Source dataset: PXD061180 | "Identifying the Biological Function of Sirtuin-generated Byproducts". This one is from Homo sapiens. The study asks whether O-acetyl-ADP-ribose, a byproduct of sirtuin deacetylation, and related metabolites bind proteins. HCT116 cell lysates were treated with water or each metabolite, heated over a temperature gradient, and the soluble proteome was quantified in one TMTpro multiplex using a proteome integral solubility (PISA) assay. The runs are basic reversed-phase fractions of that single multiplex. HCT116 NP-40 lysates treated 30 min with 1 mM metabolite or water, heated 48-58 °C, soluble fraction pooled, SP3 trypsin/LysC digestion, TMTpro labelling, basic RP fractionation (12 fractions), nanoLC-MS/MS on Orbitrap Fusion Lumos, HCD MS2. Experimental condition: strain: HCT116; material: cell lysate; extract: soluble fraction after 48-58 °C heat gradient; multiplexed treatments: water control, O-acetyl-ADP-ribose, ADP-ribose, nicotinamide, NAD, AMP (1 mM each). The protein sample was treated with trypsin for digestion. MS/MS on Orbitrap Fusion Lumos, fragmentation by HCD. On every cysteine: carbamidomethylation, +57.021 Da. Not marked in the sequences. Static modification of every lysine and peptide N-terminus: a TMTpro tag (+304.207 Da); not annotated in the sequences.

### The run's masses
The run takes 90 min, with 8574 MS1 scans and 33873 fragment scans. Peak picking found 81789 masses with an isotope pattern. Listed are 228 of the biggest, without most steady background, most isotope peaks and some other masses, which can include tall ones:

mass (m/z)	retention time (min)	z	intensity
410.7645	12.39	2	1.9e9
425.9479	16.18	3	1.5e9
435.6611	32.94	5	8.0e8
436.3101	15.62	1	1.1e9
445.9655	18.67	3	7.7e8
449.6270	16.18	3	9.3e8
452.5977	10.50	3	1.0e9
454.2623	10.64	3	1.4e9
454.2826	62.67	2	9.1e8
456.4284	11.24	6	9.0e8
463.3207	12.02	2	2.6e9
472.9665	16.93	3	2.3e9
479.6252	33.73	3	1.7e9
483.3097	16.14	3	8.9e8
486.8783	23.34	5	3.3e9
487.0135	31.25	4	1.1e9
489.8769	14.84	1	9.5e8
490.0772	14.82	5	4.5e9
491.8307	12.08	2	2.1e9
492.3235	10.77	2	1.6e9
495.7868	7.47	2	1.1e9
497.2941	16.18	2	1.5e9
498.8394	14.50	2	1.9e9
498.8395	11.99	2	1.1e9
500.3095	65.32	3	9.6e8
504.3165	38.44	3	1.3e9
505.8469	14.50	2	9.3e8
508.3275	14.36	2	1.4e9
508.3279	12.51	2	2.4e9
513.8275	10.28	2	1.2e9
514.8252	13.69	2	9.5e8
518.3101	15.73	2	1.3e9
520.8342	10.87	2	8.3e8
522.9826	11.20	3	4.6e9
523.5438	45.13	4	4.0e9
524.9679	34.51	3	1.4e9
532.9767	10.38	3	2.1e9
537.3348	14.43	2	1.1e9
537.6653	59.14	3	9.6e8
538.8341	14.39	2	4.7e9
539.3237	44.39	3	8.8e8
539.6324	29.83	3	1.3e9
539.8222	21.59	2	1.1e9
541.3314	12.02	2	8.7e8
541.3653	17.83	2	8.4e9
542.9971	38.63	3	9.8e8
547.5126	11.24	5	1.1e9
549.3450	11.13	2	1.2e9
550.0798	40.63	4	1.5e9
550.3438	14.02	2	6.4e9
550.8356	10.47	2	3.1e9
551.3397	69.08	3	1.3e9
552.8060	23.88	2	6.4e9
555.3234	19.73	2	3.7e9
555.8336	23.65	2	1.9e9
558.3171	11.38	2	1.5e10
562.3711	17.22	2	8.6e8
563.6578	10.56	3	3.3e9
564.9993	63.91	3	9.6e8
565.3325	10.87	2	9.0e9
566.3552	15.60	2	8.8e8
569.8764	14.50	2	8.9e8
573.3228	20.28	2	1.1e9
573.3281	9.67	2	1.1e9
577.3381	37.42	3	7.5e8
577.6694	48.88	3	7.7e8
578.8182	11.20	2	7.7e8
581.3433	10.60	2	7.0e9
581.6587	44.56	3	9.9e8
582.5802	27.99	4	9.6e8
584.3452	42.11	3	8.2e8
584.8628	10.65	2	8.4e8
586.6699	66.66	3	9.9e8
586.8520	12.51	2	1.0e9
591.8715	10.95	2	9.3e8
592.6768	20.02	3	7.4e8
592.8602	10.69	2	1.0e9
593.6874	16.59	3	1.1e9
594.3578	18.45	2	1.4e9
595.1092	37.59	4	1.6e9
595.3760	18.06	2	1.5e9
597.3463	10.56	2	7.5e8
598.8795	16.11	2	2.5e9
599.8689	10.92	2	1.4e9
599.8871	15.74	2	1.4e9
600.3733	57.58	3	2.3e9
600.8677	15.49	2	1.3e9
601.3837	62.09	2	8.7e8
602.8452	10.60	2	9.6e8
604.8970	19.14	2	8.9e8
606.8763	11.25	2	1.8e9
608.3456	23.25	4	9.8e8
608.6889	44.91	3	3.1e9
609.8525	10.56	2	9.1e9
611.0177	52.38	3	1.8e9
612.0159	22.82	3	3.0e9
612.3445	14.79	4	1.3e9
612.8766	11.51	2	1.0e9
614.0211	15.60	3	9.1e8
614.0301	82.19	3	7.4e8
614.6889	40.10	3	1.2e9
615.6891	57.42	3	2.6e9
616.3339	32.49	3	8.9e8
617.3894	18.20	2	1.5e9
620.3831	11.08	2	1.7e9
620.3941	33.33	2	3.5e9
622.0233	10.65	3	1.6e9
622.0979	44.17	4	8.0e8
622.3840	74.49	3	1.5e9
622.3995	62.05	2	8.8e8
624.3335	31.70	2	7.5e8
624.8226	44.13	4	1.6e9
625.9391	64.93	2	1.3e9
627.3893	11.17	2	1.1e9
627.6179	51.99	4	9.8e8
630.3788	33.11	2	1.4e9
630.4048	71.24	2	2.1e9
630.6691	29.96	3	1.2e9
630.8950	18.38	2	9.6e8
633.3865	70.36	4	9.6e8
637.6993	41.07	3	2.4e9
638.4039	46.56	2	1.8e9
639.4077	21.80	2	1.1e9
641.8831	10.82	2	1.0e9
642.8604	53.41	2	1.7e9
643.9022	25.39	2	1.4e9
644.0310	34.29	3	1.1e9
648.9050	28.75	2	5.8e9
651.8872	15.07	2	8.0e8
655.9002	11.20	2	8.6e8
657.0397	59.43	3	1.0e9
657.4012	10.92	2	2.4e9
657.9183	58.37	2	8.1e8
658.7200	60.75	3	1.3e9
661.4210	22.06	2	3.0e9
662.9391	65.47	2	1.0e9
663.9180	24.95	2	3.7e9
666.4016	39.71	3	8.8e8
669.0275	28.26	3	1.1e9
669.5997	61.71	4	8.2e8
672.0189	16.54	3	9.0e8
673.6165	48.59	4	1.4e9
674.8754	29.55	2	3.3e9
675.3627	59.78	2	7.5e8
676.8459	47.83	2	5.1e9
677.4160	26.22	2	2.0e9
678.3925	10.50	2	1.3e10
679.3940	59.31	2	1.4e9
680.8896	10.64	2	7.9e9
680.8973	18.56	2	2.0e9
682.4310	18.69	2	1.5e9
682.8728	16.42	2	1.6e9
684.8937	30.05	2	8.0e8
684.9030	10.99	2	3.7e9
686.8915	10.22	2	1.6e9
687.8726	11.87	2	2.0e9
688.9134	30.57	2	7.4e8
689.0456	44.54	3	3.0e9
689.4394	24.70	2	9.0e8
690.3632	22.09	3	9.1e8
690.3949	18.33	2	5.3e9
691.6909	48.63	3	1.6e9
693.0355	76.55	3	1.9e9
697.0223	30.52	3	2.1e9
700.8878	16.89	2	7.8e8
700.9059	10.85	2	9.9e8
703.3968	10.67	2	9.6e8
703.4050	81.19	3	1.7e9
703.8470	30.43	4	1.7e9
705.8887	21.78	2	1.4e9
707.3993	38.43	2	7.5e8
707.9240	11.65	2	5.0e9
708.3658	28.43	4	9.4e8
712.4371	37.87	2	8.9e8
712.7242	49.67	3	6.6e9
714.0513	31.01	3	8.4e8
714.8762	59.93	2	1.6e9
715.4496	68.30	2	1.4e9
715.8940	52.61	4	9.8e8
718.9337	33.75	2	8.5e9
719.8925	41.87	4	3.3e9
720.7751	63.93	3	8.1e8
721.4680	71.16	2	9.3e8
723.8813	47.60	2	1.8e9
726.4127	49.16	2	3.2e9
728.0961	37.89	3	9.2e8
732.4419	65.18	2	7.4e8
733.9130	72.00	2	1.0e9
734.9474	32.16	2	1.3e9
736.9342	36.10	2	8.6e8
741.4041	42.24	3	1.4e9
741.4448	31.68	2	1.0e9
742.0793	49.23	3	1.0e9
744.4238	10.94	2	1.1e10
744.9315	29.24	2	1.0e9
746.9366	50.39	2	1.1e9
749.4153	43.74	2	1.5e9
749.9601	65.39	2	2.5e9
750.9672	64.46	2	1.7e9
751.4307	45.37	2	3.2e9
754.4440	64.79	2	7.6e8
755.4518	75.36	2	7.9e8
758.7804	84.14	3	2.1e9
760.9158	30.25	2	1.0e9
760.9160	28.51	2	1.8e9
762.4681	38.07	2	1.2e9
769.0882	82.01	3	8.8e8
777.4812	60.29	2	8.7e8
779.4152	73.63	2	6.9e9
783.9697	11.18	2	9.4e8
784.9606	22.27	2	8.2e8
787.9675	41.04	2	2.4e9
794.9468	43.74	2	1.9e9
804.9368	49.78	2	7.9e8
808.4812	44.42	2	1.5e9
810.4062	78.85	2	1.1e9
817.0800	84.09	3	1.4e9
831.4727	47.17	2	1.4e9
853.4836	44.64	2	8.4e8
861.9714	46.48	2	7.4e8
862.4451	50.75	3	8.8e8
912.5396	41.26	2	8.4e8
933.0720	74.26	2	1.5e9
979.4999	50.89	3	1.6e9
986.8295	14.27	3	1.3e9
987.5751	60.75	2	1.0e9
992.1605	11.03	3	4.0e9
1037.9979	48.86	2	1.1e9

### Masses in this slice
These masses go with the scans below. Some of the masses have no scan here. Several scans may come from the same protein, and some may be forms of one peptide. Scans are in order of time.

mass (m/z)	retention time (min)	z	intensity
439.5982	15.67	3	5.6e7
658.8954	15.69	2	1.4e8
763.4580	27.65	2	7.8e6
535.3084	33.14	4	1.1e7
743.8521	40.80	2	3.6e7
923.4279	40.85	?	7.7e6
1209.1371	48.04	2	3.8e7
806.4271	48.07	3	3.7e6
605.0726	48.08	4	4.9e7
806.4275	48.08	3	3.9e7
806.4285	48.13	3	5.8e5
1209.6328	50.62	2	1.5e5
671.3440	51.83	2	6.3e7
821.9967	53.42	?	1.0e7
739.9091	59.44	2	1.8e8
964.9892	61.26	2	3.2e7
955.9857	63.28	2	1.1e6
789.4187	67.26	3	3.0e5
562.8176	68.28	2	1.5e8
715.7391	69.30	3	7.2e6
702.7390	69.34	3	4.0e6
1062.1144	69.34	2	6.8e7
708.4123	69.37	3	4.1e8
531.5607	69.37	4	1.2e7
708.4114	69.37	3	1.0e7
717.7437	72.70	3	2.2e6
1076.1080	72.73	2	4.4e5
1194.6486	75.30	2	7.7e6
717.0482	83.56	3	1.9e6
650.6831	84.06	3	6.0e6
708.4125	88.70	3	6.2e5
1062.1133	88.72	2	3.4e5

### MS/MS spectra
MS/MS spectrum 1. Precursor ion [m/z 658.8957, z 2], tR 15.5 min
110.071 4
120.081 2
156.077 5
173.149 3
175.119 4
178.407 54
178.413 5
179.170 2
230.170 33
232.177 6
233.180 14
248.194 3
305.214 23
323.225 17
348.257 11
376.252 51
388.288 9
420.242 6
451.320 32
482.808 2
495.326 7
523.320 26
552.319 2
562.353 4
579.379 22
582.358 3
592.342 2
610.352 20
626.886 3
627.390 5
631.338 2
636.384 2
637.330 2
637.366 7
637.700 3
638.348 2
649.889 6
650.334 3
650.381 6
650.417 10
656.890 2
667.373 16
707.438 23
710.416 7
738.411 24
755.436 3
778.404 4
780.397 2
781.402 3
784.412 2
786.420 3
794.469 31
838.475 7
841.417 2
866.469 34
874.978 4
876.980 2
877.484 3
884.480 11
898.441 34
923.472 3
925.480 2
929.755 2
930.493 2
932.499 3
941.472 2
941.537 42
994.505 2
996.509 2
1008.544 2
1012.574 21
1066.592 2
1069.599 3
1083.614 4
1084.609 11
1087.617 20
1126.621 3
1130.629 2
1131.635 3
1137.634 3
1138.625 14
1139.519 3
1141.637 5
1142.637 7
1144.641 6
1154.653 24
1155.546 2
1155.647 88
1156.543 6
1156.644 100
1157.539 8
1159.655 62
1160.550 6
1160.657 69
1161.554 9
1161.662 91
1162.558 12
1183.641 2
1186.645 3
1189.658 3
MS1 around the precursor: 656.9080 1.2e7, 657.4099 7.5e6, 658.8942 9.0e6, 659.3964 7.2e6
Fragment assignments:
120.081  F immonium
305.214  tag ion
348.257  a1
376.252  b1
451.320  y1
495.326  a2
523.320  b2
562.353  y2-17
579.379  y2
582.358  a3
592.342  b3-18
610.352  b3
649.889  precursor-18^2
650.381  precursor-17^2
650.417  y3
667.373  b4
707.438  y4
710.416  a5
738.411  b5
794.469  y5
838.475  a6
866.469  b6
941.537  y6
Ranked matches:
- AFSGAQK (prob. 99%)

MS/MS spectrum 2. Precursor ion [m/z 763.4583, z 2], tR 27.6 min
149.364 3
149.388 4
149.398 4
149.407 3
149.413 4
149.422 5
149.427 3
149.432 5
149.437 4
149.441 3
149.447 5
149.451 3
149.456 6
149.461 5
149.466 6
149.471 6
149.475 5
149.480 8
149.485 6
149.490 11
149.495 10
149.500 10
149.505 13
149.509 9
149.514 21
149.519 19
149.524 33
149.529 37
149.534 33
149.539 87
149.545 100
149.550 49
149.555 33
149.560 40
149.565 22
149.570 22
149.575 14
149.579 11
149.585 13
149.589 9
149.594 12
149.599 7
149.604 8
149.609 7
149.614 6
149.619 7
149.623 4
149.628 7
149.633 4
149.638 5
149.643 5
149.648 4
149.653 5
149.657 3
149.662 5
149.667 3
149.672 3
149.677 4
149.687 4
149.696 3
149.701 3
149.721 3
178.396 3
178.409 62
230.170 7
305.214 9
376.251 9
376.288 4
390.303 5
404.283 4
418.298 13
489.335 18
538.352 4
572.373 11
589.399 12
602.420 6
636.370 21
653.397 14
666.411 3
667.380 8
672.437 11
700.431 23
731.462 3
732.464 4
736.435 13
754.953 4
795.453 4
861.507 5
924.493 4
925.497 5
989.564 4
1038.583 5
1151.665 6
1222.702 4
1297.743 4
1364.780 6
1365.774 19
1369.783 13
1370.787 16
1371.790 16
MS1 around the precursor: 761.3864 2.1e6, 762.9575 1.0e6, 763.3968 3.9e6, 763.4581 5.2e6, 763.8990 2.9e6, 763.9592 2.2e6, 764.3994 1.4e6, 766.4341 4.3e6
Fragment assignments:
305.214  tag ion
376.251  b1
489.335  b2
538.352  y2
602.420  b3
666.411  y3
731.462  b4
795.453  y4
924.493  y5
Ranked matches:
- ALLEEQSK (prob. 70%)

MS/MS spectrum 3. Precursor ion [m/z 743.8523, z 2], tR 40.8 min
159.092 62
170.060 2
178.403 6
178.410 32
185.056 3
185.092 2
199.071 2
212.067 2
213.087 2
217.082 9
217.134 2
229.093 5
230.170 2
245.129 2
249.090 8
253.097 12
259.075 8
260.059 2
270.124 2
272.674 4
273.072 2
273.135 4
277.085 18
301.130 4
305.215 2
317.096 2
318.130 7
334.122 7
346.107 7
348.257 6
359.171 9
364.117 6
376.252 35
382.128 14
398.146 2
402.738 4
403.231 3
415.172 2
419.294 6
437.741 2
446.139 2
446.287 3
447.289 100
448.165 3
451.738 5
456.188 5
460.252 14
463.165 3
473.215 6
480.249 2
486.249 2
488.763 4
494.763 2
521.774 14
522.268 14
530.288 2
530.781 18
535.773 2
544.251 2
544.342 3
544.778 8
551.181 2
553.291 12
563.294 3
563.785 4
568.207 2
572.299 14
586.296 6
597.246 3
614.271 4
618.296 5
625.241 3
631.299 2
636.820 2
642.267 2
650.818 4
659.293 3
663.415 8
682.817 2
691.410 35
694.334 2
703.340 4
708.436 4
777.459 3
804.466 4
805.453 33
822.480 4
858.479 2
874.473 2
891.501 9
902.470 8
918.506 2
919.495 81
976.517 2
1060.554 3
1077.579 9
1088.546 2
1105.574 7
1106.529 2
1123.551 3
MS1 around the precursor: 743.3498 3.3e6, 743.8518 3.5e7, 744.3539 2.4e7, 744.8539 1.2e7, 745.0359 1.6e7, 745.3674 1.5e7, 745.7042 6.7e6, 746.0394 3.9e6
Fragment assignments:
159.092  W immonium
217.082  y2-18
217.134  internal-PF-28
229.093  internal-NN
245.129  internal-PF
249.090  internal-M[Oxidation]E-28
259.075  internal-M[Oxidation]E-18
273.135  internal-NW-28
277.085  internal-M[Oxidation]E
301.130  internal-NW
305.215  tag ion
318.130  y3-64
334.122  internal-WM[Oxidation]
348.257  a1
359.171  internal-PFN
364.117  y3-18
376.252  b1
382.128  y3
415.172  internal-NNW
419.294  a2
447.289  b2
448.165  internal-NWM[Oxidation]
463.165  internal-WM[Oxidation]E
473.215  internal-PFNN
544.342  b3
568.207  y4
659.293  internal-PFNNW
663.415  a4
691.410  b4
777.459  a5
805.453  b5
891.501  a6
902.470  b6-17
919.495  b6
1077.579  a7
1088.546  b7-17
1105.574  b7
Ranked matches:
- AAPFNNWM[Oxidation]ES (prob. 99%)

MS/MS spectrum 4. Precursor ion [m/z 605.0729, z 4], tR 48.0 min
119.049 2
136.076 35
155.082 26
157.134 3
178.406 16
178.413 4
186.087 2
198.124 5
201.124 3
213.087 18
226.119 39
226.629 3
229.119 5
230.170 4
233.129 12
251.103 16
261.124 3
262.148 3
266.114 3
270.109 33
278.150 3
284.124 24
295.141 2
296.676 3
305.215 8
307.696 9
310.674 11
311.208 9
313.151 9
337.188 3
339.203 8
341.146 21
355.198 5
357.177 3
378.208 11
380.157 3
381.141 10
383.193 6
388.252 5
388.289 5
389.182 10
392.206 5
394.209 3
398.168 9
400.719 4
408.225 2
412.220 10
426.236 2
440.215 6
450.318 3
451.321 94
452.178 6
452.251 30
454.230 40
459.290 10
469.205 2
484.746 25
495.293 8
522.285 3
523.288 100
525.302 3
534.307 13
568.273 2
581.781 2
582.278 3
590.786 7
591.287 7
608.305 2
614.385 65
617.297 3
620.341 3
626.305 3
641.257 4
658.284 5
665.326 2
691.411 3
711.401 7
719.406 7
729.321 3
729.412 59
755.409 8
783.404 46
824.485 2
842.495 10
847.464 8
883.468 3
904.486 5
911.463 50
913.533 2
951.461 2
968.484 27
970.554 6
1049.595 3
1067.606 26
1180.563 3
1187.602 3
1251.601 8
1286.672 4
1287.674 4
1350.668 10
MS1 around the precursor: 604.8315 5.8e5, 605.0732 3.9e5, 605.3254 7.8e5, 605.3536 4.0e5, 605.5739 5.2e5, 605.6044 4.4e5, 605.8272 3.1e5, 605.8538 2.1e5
Fragment assignments:
136.076  Y immonium
155.082  internal-GP
186.087  internal-QG
201.124  internal-LD-28
213.087  internal-PD
226.119  internal-PGA
229.119  internal-LD
233.129  internal-PY-28
261.124  internal-PY
270.109  internal-GPD
284.124  internal-PDA
305.215  tag ion
307.696  y2^2
339.203  internal-PGAL
341.146  internal-GPDA
357.177  internal-GALD
383.193  internal-PDAV
389.182  internal-PYQ
398.168  internal-QGPD
451.321  y1
452.251  b1
454.230  internal-PGALD
459.290  b2-64
495.293  a2
523.288  b2
525.302  y7-18^2
534.307  y7^2
614.385  y2
617.297  internal-PGALDY
620.341  b3
658.284  internal-PYQGPD
711.401  y3-18
719.406  b4-64
729.412  y3
755.409  a4
783.404  b4
824.485  y4-18
842.495  y4
847.464  b5-64
883.468  a5
904.486  b6-64
911.463  b5
913.533  y5
951.461  b6-17
968.484  b6
970.554  y6
1049.595  y7-18
1067.606  y7
1180.563  b8
1187.602  b9-64
1251.601  b9
1286.672  b10-64
1287.674  b10-64 13C
1350.668  b10
Ranked matches:
- M[Oxidation]APYQGPDAVPGALDYK (prob. 99%)

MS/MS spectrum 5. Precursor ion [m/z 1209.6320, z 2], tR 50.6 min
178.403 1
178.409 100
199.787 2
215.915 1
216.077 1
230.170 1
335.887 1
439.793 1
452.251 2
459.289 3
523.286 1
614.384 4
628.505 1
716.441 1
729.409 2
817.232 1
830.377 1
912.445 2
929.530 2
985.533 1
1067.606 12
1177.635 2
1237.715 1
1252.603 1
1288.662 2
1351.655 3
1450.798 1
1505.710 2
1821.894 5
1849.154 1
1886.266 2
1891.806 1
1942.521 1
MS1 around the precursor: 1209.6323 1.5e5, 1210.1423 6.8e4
Relative to scan 4, the neutral mass is about 0.99 Da heavier. Shared peaks include that scan's b1, b2, y2, y3 and y7. Shifted by that mass: scan 4's b5 to 912.445, b10 to 1351.655.
Fragment assignments:
452.251  b1
459.289  b2-64
523.286  b2
614.384  y2
729.409  y3
912.445  b5
1067.606  y7
1177.635  precursor-64^2
1237.715  y9
1351.655  b10
Ranked matches:
- M[Oxidation]APYQ[Deamidated]GPDAVPGALDYK (prob. 95%)

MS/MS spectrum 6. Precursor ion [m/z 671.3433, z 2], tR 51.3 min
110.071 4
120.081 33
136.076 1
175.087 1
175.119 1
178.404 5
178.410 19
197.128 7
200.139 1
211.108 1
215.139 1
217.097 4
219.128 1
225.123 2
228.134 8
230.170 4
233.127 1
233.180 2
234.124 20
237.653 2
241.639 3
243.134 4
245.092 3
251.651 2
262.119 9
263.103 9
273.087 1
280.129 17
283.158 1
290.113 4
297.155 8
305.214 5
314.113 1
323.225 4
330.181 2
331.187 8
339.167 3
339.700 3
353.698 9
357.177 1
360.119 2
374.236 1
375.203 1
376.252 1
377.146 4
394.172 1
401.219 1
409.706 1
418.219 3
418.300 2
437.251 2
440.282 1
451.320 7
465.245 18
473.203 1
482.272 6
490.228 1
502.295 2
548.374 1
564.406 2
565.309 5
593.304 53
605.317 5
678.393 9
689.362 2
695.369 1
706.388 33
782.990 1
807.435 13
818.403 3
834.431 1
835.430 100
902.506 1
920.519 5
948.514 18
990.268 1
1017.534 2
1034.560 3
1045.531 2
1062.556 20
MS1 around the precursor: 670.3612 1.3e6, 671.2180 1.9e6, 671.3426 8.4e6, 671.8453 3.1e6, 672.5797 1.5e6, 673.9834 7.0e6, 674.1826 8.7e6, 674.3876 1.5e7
Fragment assignments:
120.081  F immonium
200.139  internal-IN-28
215.139  internal-LE-28
225.123  internal-LE-18
228.134  internal-IN
243.134  internal-LE
262.119  y2-18
263.103  y2-17
280.129  y2
305.214  tag ion
339.167  internal-EIN-18
357.177  internal-EIN
375.203  internal-INF
377.146  y3-17
394.172  y3
437.251  a1
465.245  b1
490.228  y4-17
565.309  a2
593.304  b2
678.393  a3
689.362  b3-17
706.388  b3
807.435  a4
818.403  b4-17
835.430  b4
920.519  a5
948.514  b5
1034.560  a6
1045.531  b6-17
1062.556  b6
Ranked matches:
- CQLEINFN (prob. 99%)

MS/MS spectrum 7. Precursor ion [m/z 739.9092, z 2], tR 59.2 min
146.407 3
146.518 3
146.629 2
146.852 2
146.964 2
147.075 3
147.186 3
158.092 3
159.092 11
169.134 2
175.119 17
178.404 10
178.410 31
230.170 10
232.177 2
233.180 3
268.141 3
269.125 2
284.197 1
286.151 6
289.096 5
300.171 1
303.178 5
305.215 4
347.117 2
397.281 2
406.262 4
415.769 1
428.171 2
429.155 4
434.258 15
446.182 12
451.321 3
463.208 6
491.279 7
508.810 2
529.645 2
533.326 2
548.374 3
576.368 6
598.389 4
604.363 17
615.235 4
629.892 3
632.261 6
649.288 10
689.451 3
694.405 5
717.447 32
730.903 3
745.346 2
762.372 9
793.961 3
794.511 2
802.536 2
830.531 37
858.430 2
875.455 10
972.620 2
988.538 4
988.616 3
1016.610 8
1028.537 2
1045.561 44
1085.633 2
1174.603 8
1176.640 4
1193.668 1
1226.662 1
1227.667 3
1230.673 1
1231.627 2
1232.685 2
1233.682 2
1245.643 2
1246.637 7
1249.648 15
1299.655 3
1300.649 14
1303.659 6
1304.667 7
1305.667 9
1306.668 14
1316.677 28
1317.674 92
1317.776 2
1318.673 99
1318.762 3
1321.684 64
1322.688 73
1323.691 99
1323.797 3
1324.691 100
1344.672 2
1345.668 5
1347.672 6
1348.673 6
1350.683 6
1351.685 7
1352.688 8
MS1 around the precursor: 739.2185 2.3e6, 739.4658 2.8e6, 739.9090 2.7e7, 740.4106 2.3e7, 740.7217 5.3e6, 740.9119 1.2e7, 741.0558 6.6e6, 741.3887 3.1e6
Fragment assignments:
158.092  y1-17
159.092  W immonium
175.119  y1
284.197  internal-GLL
286.151  y2-17
303.178  y2
305.215  tag ion
397.281  internal-GLLL
406.262  a1
434.258  b1
446.182  y3-17
463.208  y3
491.279  b2
576.368  a3
604.363  b3
632.261  y4-17
649.288  y4
689.451  a4
717.447  b4
730.903  precursor-18^2
745.346  y5-17
762.372  y5
802.536  a5
830.531  b5
858.430  y6-17
875.455  y6
988.538  y7
988.616  a6
1016.610  b6
1028.537  y8-17
1045.561  y8
1176.640  b7
Ranked matches:
- EGLLLWCQR (prob. 99%)

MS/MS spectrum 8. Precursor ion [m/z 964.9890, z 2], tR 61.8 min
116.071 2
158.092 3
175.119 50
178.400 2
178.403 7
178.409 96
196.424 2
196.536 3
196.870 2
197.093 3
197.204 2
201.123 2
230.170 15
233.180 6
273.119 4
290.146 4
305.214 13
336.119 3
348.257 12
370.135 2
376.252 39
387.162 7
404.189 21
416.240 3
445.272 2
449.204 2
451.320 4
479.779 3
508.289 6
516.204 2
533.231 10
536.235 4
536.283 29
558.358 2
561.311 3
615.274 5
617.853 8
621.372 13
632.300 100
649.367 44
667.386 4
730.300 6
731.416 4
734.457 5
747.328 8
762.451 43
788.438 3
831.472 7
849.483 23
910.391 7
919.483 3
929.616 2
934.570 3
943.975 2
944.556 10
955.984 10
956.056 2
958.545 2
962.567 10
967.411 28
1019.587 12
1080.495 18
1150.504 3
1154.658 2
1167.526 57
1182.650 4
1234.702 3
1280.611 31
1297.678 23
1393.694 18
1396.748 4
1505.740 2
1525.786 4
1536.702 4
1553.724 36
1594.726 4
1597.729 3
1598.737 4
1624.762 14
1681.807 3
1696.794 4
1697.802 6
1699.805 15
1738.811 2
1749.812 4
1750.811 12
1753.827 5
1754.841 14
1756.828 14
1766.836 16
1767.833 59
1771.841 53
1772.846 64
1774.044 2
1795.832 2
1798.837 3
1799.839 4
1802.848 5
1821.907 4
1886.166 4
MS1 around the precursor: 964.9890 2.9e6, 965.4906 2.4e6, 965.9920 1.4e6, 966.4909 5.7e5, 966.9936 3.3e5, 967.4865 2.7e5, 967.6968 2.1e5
Fragment assignments:
158.092  y1-17
175.119  y1
201.123  internal-IS
273.119  y2-17
290.146  y2
305.214  tag ion
336.119  internal-GYD
348.257  a1
376.252  b1
387.162  y3-17
404.189  y3
449.204  internal-LGYD
508.289  a2
516.204  y4-17
533.231  y4
536.283  b2
615.274  y5-17
621.372  a3
632.300  y5
649.367  b3
730.300  y6-17
734.457  a4
747.328  y6
762.451  b4
831.472  b5-18
849.483  b5
910.391  y7
934.570  a6
944.556  b6-18
955.984  precursor-18^2
962.567  b6
967.411  y8
1019.587  b7
1080.495  y9
1150.504  y10-17
1154.658  a8
1167.526  y10
1182.650  b8
1280.611  y11
1297.678  b9
1393.694  y12
1396.748  b10
1525.786  b11
1536.702  y13-17
1553.724  y13
Ranked matches:
- ACLISLGYDVENDR (prob. 99%)

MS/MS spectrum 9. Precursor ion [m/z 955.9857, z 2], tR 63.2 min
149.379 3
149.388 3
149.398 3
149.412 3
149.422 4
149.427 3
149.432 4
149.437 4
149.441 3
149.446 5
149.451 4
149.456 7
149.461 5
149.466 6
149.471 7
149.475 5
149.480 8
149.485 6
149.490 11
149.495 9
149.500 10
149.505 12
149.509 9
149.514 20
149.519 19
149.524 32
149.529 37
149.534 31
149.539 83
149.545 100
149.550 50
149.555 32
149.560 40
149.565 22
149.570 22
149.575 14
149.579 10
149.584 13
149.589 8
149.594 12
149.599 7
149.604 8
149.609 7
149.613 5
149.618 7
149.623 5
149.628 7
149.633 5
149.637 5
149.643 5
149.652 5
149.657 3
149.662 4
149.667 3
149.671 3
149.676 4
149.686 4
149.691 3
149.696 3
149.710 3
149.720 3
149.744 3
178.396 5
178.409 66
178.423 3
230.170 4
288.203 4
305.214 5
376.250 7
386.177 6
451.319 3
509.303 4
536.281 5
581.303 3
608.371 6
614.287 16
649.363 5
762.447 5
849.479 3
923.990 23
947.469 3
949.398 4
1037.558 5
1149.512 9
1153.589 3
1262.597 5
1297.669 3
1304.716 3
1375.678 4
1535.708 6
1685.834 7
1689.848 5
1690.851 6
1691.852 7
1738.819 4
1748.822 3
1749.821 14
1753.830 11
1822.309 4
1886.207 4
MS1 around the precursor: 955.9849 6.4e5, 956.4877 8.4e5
Fragment assignments:
305.214  tag ion
376.250  b1
386.177  y3
536.281  b2
614.287  y5
649.363  b3
762.447  b4
849.479  b5
947.469  precursor-17^2
949.398  y8
1149.512  y10
1262.597  y11
1297.669  b9
1375.678  y12
1535.708  y13
Ranked matches:
- ACLISLGYDVEND[Dehydrated]R (prob. 35%)

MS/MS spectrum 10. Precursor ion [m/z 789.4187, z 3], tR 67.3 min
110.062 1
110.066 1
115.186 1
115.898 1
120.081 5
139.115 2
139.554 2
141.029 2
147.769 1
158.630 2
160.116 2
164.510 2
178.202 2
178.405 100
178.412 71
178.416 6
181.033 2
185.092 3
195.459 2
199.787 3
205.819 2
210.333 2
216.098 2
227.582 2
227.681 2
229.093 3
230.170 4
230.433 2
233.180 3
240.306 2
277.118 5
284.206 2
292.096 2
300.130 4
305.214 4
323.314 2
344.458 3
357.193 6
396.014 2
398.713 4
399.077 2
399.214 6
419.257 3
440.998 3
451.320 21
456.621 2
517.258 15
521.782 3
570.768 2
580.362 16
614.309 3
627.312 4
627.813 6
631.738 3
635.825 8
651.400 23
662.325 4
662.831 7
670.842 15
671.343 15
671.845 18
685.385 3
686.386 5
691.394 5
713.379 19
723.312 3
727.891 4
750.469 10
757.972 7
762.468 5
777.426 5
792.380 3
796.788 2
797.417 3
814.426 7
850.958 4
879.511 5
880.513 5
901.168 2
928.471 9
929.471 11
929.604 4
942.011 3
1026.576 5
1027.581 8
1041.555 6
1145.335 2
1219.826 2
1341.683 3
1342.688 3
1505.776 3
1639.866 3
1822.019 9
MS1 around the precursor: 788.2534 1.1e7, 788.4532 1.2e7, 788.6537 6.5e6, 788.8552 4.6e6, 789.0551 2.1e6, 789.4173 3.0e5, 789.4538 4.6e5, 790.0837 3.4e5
Fragment assignments:
120.081  F immonium
300.130  internal-NNA
305.214  tag ion
451.320  y1
517.258  b2
580.362  y2
614.309  b3
651.400  y3
685.385  a4
713.379  b4
750.469  y4
814.426  b5
879.511  y5
880.513  y5 13C
928.471  b6
929.471  b6 13C
1026.576  y6
1041.555  b7
Ranked matches:
- D[Dehydrated]DPVTNLNNAFEVAEK (prob. 45%)
- DD[Dehydrated]PVTNLNNAFEVAEK (prob. 45%)
Localization is not certain.

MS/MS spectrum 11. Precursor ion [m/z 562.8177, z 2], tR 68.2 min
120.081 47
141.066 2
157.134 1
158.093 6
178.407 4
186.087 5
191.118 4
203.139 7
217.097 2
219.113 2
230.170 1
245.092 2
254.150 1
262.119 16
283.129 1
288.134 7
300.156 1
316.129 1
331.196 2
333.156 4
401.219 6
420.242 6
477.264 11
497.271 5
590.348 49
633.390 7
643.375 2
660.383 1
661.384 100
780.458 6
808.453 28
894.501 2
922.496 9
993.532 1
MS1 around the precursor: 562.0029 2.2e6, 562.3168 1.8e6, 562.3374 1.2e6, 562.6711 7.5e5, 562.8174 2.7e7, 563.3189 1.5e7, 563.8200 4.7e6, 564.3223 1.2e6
Fragment assignments:
120.081  F immonium
158.093  internal-NA-28
186.087  internal-NA
191.118  internal-AF-28
203.139  y2
219.113  internal-AF
262.119  internal-FN
300.156  y3-17
333.156  internal-AFN
420.242  b1
477.264  b2
590.348  b3
633.390  a4
643.375  b4-18
661.384  b4
780.458  a5
808.453  b5
894.501  a6
922.496  b6
993.532  b7
Ranked matches:
- DGLAFNAL (prob. 90%)
- DGLAFNAI (prob. 10%)
The sequence fits with Ile and with Leu.

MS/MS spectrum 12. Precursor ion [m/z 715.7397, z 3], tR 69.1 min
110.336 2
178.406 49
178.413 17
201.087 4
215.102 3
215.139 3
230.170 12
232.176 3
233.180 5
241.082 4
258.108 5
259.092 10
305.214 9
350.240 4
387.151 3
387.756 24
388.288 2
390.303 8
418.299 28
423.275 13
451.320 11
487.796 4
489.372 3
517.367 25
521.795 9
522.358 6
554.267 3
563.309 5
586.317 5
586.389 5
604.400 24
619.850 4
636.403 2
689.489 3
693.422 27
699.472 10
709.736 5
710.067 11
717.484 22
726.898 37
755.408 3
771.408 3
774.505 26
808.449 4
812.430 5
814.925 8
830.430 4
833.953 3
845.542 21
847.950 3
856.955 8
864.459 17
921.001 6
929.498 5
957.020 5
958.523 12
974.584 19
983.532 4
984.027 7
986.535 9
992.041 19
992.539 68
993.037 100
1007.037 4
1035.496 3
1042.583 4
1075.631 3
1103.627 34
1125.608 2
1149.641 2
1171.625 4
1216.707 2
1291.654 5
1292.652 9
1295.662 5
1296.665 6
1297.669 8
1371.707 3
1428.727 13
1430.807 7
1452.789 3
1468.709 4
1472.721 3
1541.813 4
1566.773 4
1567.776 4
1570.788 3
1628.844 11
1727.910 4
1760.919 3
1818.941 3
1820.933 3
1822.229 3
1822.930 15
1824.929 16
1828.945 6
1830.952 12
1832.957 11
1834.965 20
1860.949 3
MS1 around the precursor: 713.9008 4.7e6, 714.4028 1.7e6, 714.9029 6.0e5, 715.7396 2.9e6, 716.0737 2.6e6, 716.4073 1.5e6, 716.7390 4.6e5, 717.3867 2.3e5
Fragment assignments: -
Ranked matches: no confident match

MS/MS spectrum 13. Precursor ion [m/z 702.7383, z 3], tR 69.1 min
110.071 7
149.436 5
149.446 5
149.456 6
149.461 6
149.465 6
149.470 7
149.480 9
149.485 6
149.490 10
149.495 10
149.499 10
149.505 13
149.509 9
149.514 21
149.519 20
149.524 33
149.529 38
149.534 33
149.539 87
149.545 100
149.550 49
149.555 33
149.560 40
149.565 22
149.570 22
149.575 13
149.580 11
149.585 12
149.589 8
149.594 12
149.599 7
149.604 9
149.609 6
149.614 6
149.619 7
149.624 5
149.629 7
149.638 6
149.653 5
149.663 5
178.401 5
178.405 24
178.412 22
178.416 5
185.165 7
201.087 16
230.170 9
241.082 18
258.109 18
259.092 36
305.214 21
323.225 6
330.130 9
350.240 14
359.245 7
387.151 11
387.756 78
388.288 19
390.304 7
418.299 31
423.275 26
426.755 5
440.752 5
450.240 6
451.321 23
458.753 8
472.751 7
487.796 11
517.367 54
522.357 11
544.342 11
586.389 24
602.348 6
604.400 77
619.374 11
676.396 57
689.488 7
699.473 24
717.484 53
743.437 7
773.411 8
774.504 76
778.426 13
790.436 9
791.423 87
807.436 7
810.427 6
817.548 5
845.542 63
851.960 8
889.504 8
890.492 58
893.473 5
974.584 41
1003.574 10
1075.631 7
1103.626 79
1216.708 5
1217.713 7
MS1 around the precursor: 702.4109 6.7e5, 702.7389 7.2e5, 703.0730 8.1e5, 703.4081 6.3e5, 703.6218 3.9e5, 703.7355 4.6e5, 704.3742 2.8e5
Fragment assignments:
258.109  internal-GAE
305.214  tag ion
330.130  internal-AEE
387.151  internal-GAEE
390.304  a1
418.299  b1
451.321  y1
517.367  b2
522.357  y2
586.389  b3-18
602.348  y3-17
604.400  b3
619.374  y3
676.396  y4
689.488  a4
699.473  b4-18
717.484  b4
773.411  y5-18
774.504  b5
791.423  y5
817.548  a6
845.542  b6
890.492  y6
974.584  b7
1003.574  y7
1075.631  a8
1103.626  b8
1216.708  b9
1217.713  b9 13C
Ranked matches:
- LVSIGAEEIVDGN[Ammonia-loss]AK (prob. 75%)

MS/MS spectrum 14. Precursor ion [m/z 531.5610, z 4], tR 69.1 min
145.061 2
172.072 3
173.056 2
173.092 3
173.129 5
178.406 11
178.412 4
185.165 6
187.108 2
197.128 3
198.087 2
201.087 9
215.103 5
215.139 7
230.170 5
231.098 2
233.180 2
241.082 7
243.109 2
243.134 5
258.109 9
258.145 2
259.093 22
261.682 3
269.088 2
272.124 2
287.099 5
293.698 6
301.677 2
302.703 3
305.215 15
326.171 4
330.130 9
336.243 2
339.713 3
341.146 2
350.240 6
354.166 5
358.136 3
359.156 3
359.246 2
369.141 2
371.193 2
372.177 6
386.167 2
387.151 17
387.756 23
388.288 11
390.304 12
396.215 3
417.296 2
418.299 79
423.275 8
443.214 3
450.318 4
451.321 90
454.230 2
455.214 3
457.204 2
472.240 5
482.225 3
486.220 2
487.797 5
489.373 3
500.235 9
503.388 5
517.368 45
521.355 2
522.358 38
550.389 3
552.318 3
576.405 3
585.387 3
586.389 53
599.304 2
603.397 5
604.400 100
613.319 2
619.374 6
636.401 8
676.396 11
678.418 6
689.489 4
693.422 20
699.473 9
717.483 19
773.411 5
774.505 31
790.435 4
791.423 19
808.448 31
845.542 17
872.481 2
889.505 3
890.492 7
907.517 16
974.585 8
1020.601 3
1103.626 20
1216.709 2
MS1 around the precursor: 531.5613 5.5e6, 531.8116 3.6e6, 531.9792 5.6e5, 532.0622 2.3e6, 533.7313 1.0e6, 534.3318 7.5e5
Fragment assignments:
145.061  internal-DG-28
172.072  internal-GN
173.056  internal-DG
173.092  internal-AE-28
187.108  internal-VS
201.087  internal-AE
215.103  internal-VD
215.139  internal-EI-28
231.098  internal-EE-28
241.082  internal-EE-18
243.109  internal-GNA
243.134  internal-EI
258.109  internal-GAE
258.145  internal-SIG
259.093  internal-EE
261.682  y2^2
272.124  internal-VDG
287.099  internal-DGN
305.215  tag ion
330.130  internal-AEE
354.166  internal-EEI-18
358.136  internal-DGNA
371.193  internal-IGAE
372.177  internal-EEI
386.167  internal-VDGN
387.151  internal-GAEE
390.304  a1
396.215  y5-17^2
418.299  b1
443.214  internal-AEEI
451.321  y1
489.373  a2
517.368  b2
522.358  y2
576.405  a3
586.389  b3-18
604.400  b3
619.374  y3-17
636.401  y3
676.396  y4-17
689.489  a4
693.422  y4
699.473  b4-18
717.483  b4
774.505  b5
790.435  y5-18
791.423  y5-17
808.448  y5
845.542  b6
889.505  y6-18
890.492  y6-17
907.517  y6
974.585  b7
1020.601  y7
1103.626  b8
1216.709  b9
Ranked matches:
- LVSIGAEEIVDGNAK (prob. 99%)

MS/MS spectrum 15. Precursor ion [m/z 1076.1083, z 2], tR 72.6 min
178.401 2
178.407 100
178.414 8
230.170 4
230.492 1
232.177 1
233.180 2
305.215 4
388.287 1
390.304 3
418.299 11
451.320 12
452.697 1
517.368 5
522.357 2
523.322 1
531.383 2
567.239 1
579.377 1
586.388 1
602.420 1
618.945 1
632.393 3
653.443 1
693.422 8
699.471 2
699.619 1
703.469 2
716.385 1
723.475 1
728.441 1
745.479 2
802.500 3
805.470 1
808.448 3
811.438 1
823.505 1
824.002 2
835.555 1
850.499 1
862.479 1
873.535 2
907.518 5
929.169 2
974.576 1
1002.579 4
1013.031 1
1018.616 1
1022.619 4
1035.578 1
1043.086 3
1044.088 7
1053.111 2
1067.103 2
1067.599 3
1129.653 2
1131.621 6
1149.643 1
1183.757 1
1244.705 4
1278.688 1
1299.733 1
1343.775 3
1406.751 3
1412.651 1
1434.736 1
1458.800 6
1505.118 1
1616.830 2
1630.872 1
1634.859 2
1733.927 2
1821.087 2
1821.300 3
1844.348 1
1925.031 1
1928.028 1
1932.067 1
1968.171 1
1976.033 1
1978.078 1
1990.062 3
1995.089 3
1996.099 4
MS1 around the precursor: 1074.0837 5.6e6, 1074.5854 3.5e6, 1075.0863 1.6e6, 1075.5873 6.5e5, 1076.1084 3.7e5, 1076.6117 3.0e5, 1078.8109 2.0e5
Against scan 14, this peptide measures about 27.99 Da heavier. The peaks in common include that scan's b1, b2, y1, y2, y4, y5 and y6. Moved by the same mass: scan 14's b3 to 632.393, b4 to 745.479, b5 to 802.500, b6 to 873.535, b7 to 1002.579.
Fragment assignments:
305.215  tag ion
390.304  a1
418.299  b1
451.320  y1
517.368  b2
522.357  y2
632.393  b3
693.422  y4
745.479  b4
802.500  b5
808.448  y5
873.535  b6
907.518  y6
1002.579  b7
1067.103  precursor-18^2
1067.599  precursor-17^2
1131.621  b8
1149.643  y8
1244.705  b9
1278.688  y9
1343.775  b10
1406.751  y11
1458.800  b11
1634.859  y13
1733.927  y14
Ranked matches:
- LVS[Formyl]IGAEEIVDGNAK (prob. 90%)

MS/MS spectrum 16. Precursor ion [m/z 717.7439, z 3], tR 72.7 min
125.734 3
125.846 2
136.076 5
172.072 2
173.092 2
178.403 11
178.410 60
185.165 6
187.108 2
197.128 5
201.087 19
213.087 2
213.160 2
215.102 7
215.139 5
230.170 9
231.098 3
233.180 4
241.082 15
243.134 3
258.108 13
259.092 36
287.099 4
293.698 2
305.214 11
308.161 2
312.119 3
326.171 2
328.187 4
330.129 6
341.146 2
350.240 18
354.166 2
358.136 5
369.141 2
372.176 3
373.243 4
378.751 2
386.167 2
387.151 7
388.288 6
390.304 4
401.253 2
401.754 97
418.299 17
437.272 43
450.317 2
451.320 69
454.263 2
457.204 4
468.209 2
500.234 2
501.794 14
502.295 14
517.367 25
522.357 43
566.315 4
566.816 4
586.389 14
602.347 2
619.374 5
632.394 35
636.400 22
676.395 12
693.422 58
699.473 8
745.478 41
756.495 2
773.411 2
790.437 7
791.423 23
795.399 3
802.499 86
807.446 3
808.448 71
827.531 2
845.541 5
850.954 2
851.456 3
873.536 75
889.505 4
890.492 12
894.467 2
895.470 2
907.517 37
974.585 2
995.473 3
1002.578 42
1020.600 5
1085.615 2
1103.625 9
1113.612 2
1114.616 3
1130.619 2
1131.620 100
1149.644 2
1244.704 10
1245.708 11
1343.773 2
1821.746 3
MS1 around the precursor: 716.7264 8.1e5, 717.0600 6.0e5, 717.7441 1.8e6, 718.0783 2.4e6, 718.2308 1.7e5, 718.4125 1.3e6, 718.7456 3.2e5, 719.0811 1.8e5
Same neutral mass as scan 15, in a different charge state and at about the same time. The peaks in common include that scan's b9, b10, y1, y2, y4, y5, y6 and y8.
Fragment assignments:
172.072  internal-GN
173.092  internal-AE-28
185.165  internal-IV-28
187.108  internal-VS[Formyl]-28
201.087  internal-AE
213.160  internal-IV
215.102  internal-VS[Formyl]
215.139  internal-EI-28
231.098  internal-EE-28
241.082  internal-EE-18
243.134  internal-EI
258.108  internal-GAE
259.092  internal-EE
287.099  internal-DGN
305.214  tag ion
312.119  internal-AEE-18
328.187  internal-VS[Formyl]I
330.129  internal-AEE
354.166  internal-EEI-18
358.136  internal-DGNA
372.176  internal-EEI
386.167  internal-VDGN
387.151  internal-GAEE
390.304  a1
418.299  b1
451.320  y1
454.263  y6^2
501.794  y7-18^2
502.295  y7-17^2
517.367  b2
522.357  y2
566.315  y8-18^2
566.816  y8-17^2
619.374  y3-17
632.394  b3
636.400  y3
676.395  y4-17
693.422  y4
745.478  b4
790.437  y5-18
791.423  y5-17
802.499  b5
808.448  y5
845.541  a6
873.536  b6
889.505  y6-18
890.492  y6-17
907.517  y6
974.585  a7
1002.578  b7
1020.600  y7
1103.625  a8
1113.612  b8-18
1114.616  b8-18 13C
1131.620  b8
1149.644  y8
1244.704  b9
1245.708  b9 13C
1343.773  b10
Ranked matches:
- LVS[Formyl]IGAEEIVDGNAK (prob. 90%)

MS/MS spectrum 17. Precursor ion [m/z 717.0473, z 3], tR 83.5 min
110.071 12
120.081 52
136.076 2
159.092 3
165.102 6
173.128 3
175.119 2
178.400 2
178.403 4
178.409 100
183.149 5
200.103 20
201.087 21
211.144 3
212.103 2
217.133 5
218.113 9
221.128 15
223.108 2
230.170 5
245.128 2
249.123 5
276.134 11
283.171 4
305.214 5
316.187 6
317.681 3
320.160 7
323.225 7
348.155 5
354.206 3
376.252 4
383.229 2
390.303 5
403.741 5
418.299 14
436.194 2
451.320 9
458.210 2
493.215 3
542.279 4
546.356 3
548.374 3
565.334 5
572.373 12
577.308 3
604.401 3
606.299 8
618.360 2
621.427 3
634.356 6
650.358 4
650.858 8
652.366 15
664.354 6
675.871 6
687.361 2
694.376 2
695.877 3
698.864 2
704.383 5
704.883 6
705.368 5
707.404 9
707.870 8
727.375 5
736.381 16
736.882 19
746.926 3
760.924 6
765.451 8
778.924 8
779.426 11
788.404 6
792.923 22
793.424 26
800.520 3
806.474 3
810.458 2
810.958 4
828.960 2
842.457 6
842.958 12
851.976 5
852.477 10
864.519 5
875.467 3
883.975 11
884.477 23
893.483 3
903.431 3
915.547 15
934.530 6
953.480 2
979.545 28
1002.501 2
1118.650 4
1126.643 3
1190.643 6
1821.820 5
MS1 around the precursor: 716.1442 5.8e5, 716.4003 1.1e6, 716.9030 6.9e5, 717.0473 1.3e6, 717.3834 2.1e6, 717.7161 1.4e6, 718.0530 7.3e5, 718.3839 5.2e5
Fragment assignments:
110.071  H immonium
120.081  F immonium
200.103  y2-18
201.087  y2-17
218.113  y2
305.214  tag ion
348.155  y3-17
390.303  a1
418.299  b1
436.194  internal-PNHS
493.215  internal-PNHSG
565.334  b2
606.299  internal-PNHSGL
634.356  b3-18
652.366  b3
664.354  b9^2
698.864  b10-18^2
707.870  b10^2
727.375  b11-18^2
736.381  b11^2
736.882  b11^2 13C
765.451  b4
792.923  b12^2
793.424  b12^2 13C
800.520  b5-64
842.457  b13^2
842.958  b13^2 13C
864.519  b5
883.975  b14-18^2
884.477  b14-18^2 13C
915.547  b6-64
979.545  b6
1126.643  b8-64
1190.643  b8
Ranked matches:
- IM[Oxidation]SLVDPNHSGLVTFQA (prob. 99%)

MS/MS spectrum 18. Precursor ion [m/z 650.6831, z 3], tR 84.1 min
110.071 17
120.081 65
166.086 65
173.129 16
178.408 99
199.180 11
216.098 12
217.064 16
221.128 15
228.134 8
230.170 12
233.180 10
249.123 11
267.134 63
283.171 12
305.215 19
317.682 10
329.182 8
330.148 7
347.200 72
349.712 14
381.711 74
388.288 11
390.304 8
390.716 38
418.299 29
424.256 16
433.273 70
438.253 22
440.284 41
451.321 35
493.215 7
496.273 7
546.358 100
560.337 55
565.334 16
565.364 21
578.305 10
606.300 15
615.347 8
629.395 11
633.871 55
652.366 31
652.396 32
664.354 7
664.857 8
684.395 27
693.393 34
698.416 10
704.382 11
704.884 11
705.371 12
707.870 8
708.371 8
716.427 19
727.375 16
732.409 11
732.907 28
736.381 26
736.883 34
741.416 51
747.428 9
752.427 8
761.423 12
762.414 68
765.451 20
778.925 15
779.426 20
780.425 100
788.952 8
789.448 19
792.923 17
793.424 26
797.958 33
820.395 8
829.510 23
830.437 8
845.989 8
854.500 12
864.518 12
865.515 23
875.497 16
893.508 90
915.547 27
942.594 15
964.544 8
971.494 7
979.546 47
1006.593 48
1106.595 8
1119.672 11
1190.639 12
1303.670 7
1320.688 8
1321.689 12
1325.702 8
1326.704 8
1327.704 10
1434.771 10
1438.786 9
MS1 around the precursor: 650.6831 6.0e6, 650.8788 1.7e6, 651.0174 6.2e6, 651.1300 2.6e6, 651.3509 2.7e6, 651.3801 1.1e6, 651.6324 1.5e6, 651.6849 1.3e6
Against scan 17, the neutral mass is about 199.09 Da lighter. The peaks in common include scan 17's b4, b5, b6, b8, b9^2, b10^2, b11^2 and b12^2.
Fragment assignments:
110.071  H immonium
120.081  F immonium
166.086  y1
249.123  y2-18
267.134  y2
305.215  tag ion
390.304  a1
418.299  b1
493.215  internal-PNHSG
565.334  b2
606.300  internal-PNHSGL
652.366  b3
664.354  b9^2
664.857  b9^2 13C
707.870  b10^2
708.371  b10^2 13C
727.375  b11-18^2
736.381  b11^2
736.883  b11^2 13C
765.451  b4
792.923  b12^2
793.424  b12^2 13C
864.518  b5
915.547  b6-64
971.494  y9
979.546  b6
1190.639  b8
1327.704  b9
Ranked matches:
- IM[Oxidation]SLVDPNHSGLVTF (prob. 99%)

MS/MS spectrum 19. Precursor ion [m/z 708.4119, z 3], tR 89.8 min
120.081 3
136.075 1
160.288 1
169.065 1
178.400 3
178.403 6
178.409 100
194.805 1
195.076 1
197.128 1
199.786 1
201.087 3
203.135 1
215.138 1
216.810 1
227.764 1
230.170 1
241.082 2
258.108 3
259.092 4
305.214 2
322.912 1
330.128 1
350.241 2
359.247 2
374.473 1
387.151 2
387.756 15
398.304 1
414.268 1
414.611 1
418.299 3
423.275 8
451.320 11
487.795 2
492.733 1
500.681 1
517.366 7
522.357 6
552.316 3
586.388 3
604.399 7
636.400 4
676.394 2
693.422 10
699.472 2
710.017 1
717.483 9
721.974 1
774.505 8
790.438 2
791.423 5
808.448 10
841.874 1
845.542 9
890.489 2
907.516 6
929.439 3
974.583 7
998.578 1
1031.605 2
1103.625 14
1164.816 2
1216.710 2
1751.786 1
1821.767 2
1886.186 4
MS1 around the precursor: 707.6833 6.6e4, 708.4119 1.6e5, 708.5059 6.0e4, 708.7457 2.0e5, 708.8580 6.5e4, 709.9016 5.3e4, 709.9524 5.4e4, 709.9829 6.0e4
Same neutral mass as scan 14, in a different charge state, but 21 min later. The peaks in common include scan 14's b8, b9, y1, y2, y3, y4, y5 and y6.
Fragment assignments:
258.108  internal-GAE
305.214  tag ion
330.128  internal-AEE
387.151  internal-GAEE
418.299  b1
451.320  y1
517.366  b2
522.357  y2
586.388  b3-18
604.399  b3
636.400  y3
676.394  y4-17
693.422  y4
699.472  b4-18
717.483  b4
774.505  b5
790.438  y5-18
791.423  y5-17
808.448  y5
845.542  b6
890.489  y6-17
907.516  y6
974.583  b7
1103.625  b8
1216.710  b9
Ranked matches:
- LVSIGAEEIVDGNAK (prob. 99%)

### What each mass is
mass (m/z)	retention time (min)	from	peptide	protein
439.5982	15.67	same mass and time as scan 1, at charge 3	AFSGAQK	ACTN4 (or a close relative)
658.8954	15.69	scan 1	AFSGAQK	ACTN4 (or a close relative)
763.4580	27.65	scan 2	ALLEEQSK (uncertain)	ACTN4, if the peptide is right
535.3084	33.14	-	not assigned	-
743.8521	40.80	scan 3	AAPFNNWM[Oxidation]ES	ACTN4
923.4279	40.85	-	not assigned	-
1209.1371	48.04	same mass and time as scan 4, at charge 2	M[Oxidation]APYQGPDAVPGALDYK	ACTN4
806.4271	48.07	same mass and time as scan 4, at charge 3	M[Oxidation]APYQGPDAVPGALDYK	ACTN4
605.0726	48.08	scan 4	M[Oxidation]APYQGPDAVPGALDYK	ACTN4
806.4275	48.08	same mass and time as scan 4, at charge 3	M[Oxidation]APYQGPDAVPGALDYK	ACTN4
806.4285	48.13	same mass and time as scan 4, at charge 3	M[Oxidation]APYQGPDAVPGALDYK	ACTN4
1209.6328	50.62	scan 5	M[Oxidation]APYQ[Deamidated]GPDAVPGALDYK	ACTN4
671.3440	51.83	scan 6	CQLEINFN	ACTN4 (or a close relative)
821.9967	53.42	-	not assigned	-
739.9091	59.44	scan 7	EGLLLWCQR	ACTN4 (or a close relative)
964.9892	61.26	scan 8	ACLISLGYDVENDR	ACTN4
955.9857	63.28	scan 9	ACLISLGYDVEND[Dehydrated]R (only a guess)	ACTN4, if the peptide is right
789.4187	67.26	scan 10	D[Dehydrated]DPVTNLNNAFEVAEK (site uncertain)	ACTN4
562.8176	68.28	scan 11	DGLAFNAL	ACTN4 (or a close relative)
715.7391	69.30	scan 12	not assigned	-
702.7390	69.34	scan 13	LVSIGAEEIVDGN[Ammonia-loss]AK (uncertain)	ACTN4, if the peptide is right
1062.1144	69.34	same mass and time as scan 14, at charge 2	LVSIGAEEIVDGNAK	ACTN4
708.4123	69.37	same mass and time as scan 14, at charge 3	LVSIGAEEIVDGNAK	ACTN4
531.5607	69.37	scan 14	LVSIGAEEIVDGNAK	ACTN4
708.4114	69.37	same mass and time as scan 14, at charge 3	LVSIGAEEIVDGNAK	ACTN4
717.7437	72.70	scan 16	LVS[Formyl]IGAEEIVDGNAK	ACTN4
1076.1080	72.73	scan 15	LVS[Formyl]IGAEEIVDGNAK	ACTN4
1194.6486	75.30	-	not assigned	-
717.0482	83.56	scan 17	IM[Oxidation]SLVDPNHSGLVTFQA	ACTN4
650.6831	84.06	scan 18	IM[Oxidation]SLVDPNHSGLVTF	ACTN4
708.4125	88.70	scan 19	LVSIGAEEIVDGNAK	ACTN4
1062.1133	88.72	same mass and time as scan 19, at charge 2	LVSIGAEEIVDGNAK	ACTN4

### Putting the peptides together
- Scans 1, 3, 4, 5, 6, 7, 8, 10, 11, 14, 15, 16, 17, 18 and 19: 11 peptides of Alpha-actinin-4 (ACTN4, O43707). These scans cover residues 126-140, 167-175, 194-201, 218-233, 267-273, 351-358, 537-546, 792-805, 814-830 and 883-899 of its 911 residues. 4 of the peptides could also come from a close relative. Scans 2, 9 and 13 may belong here too.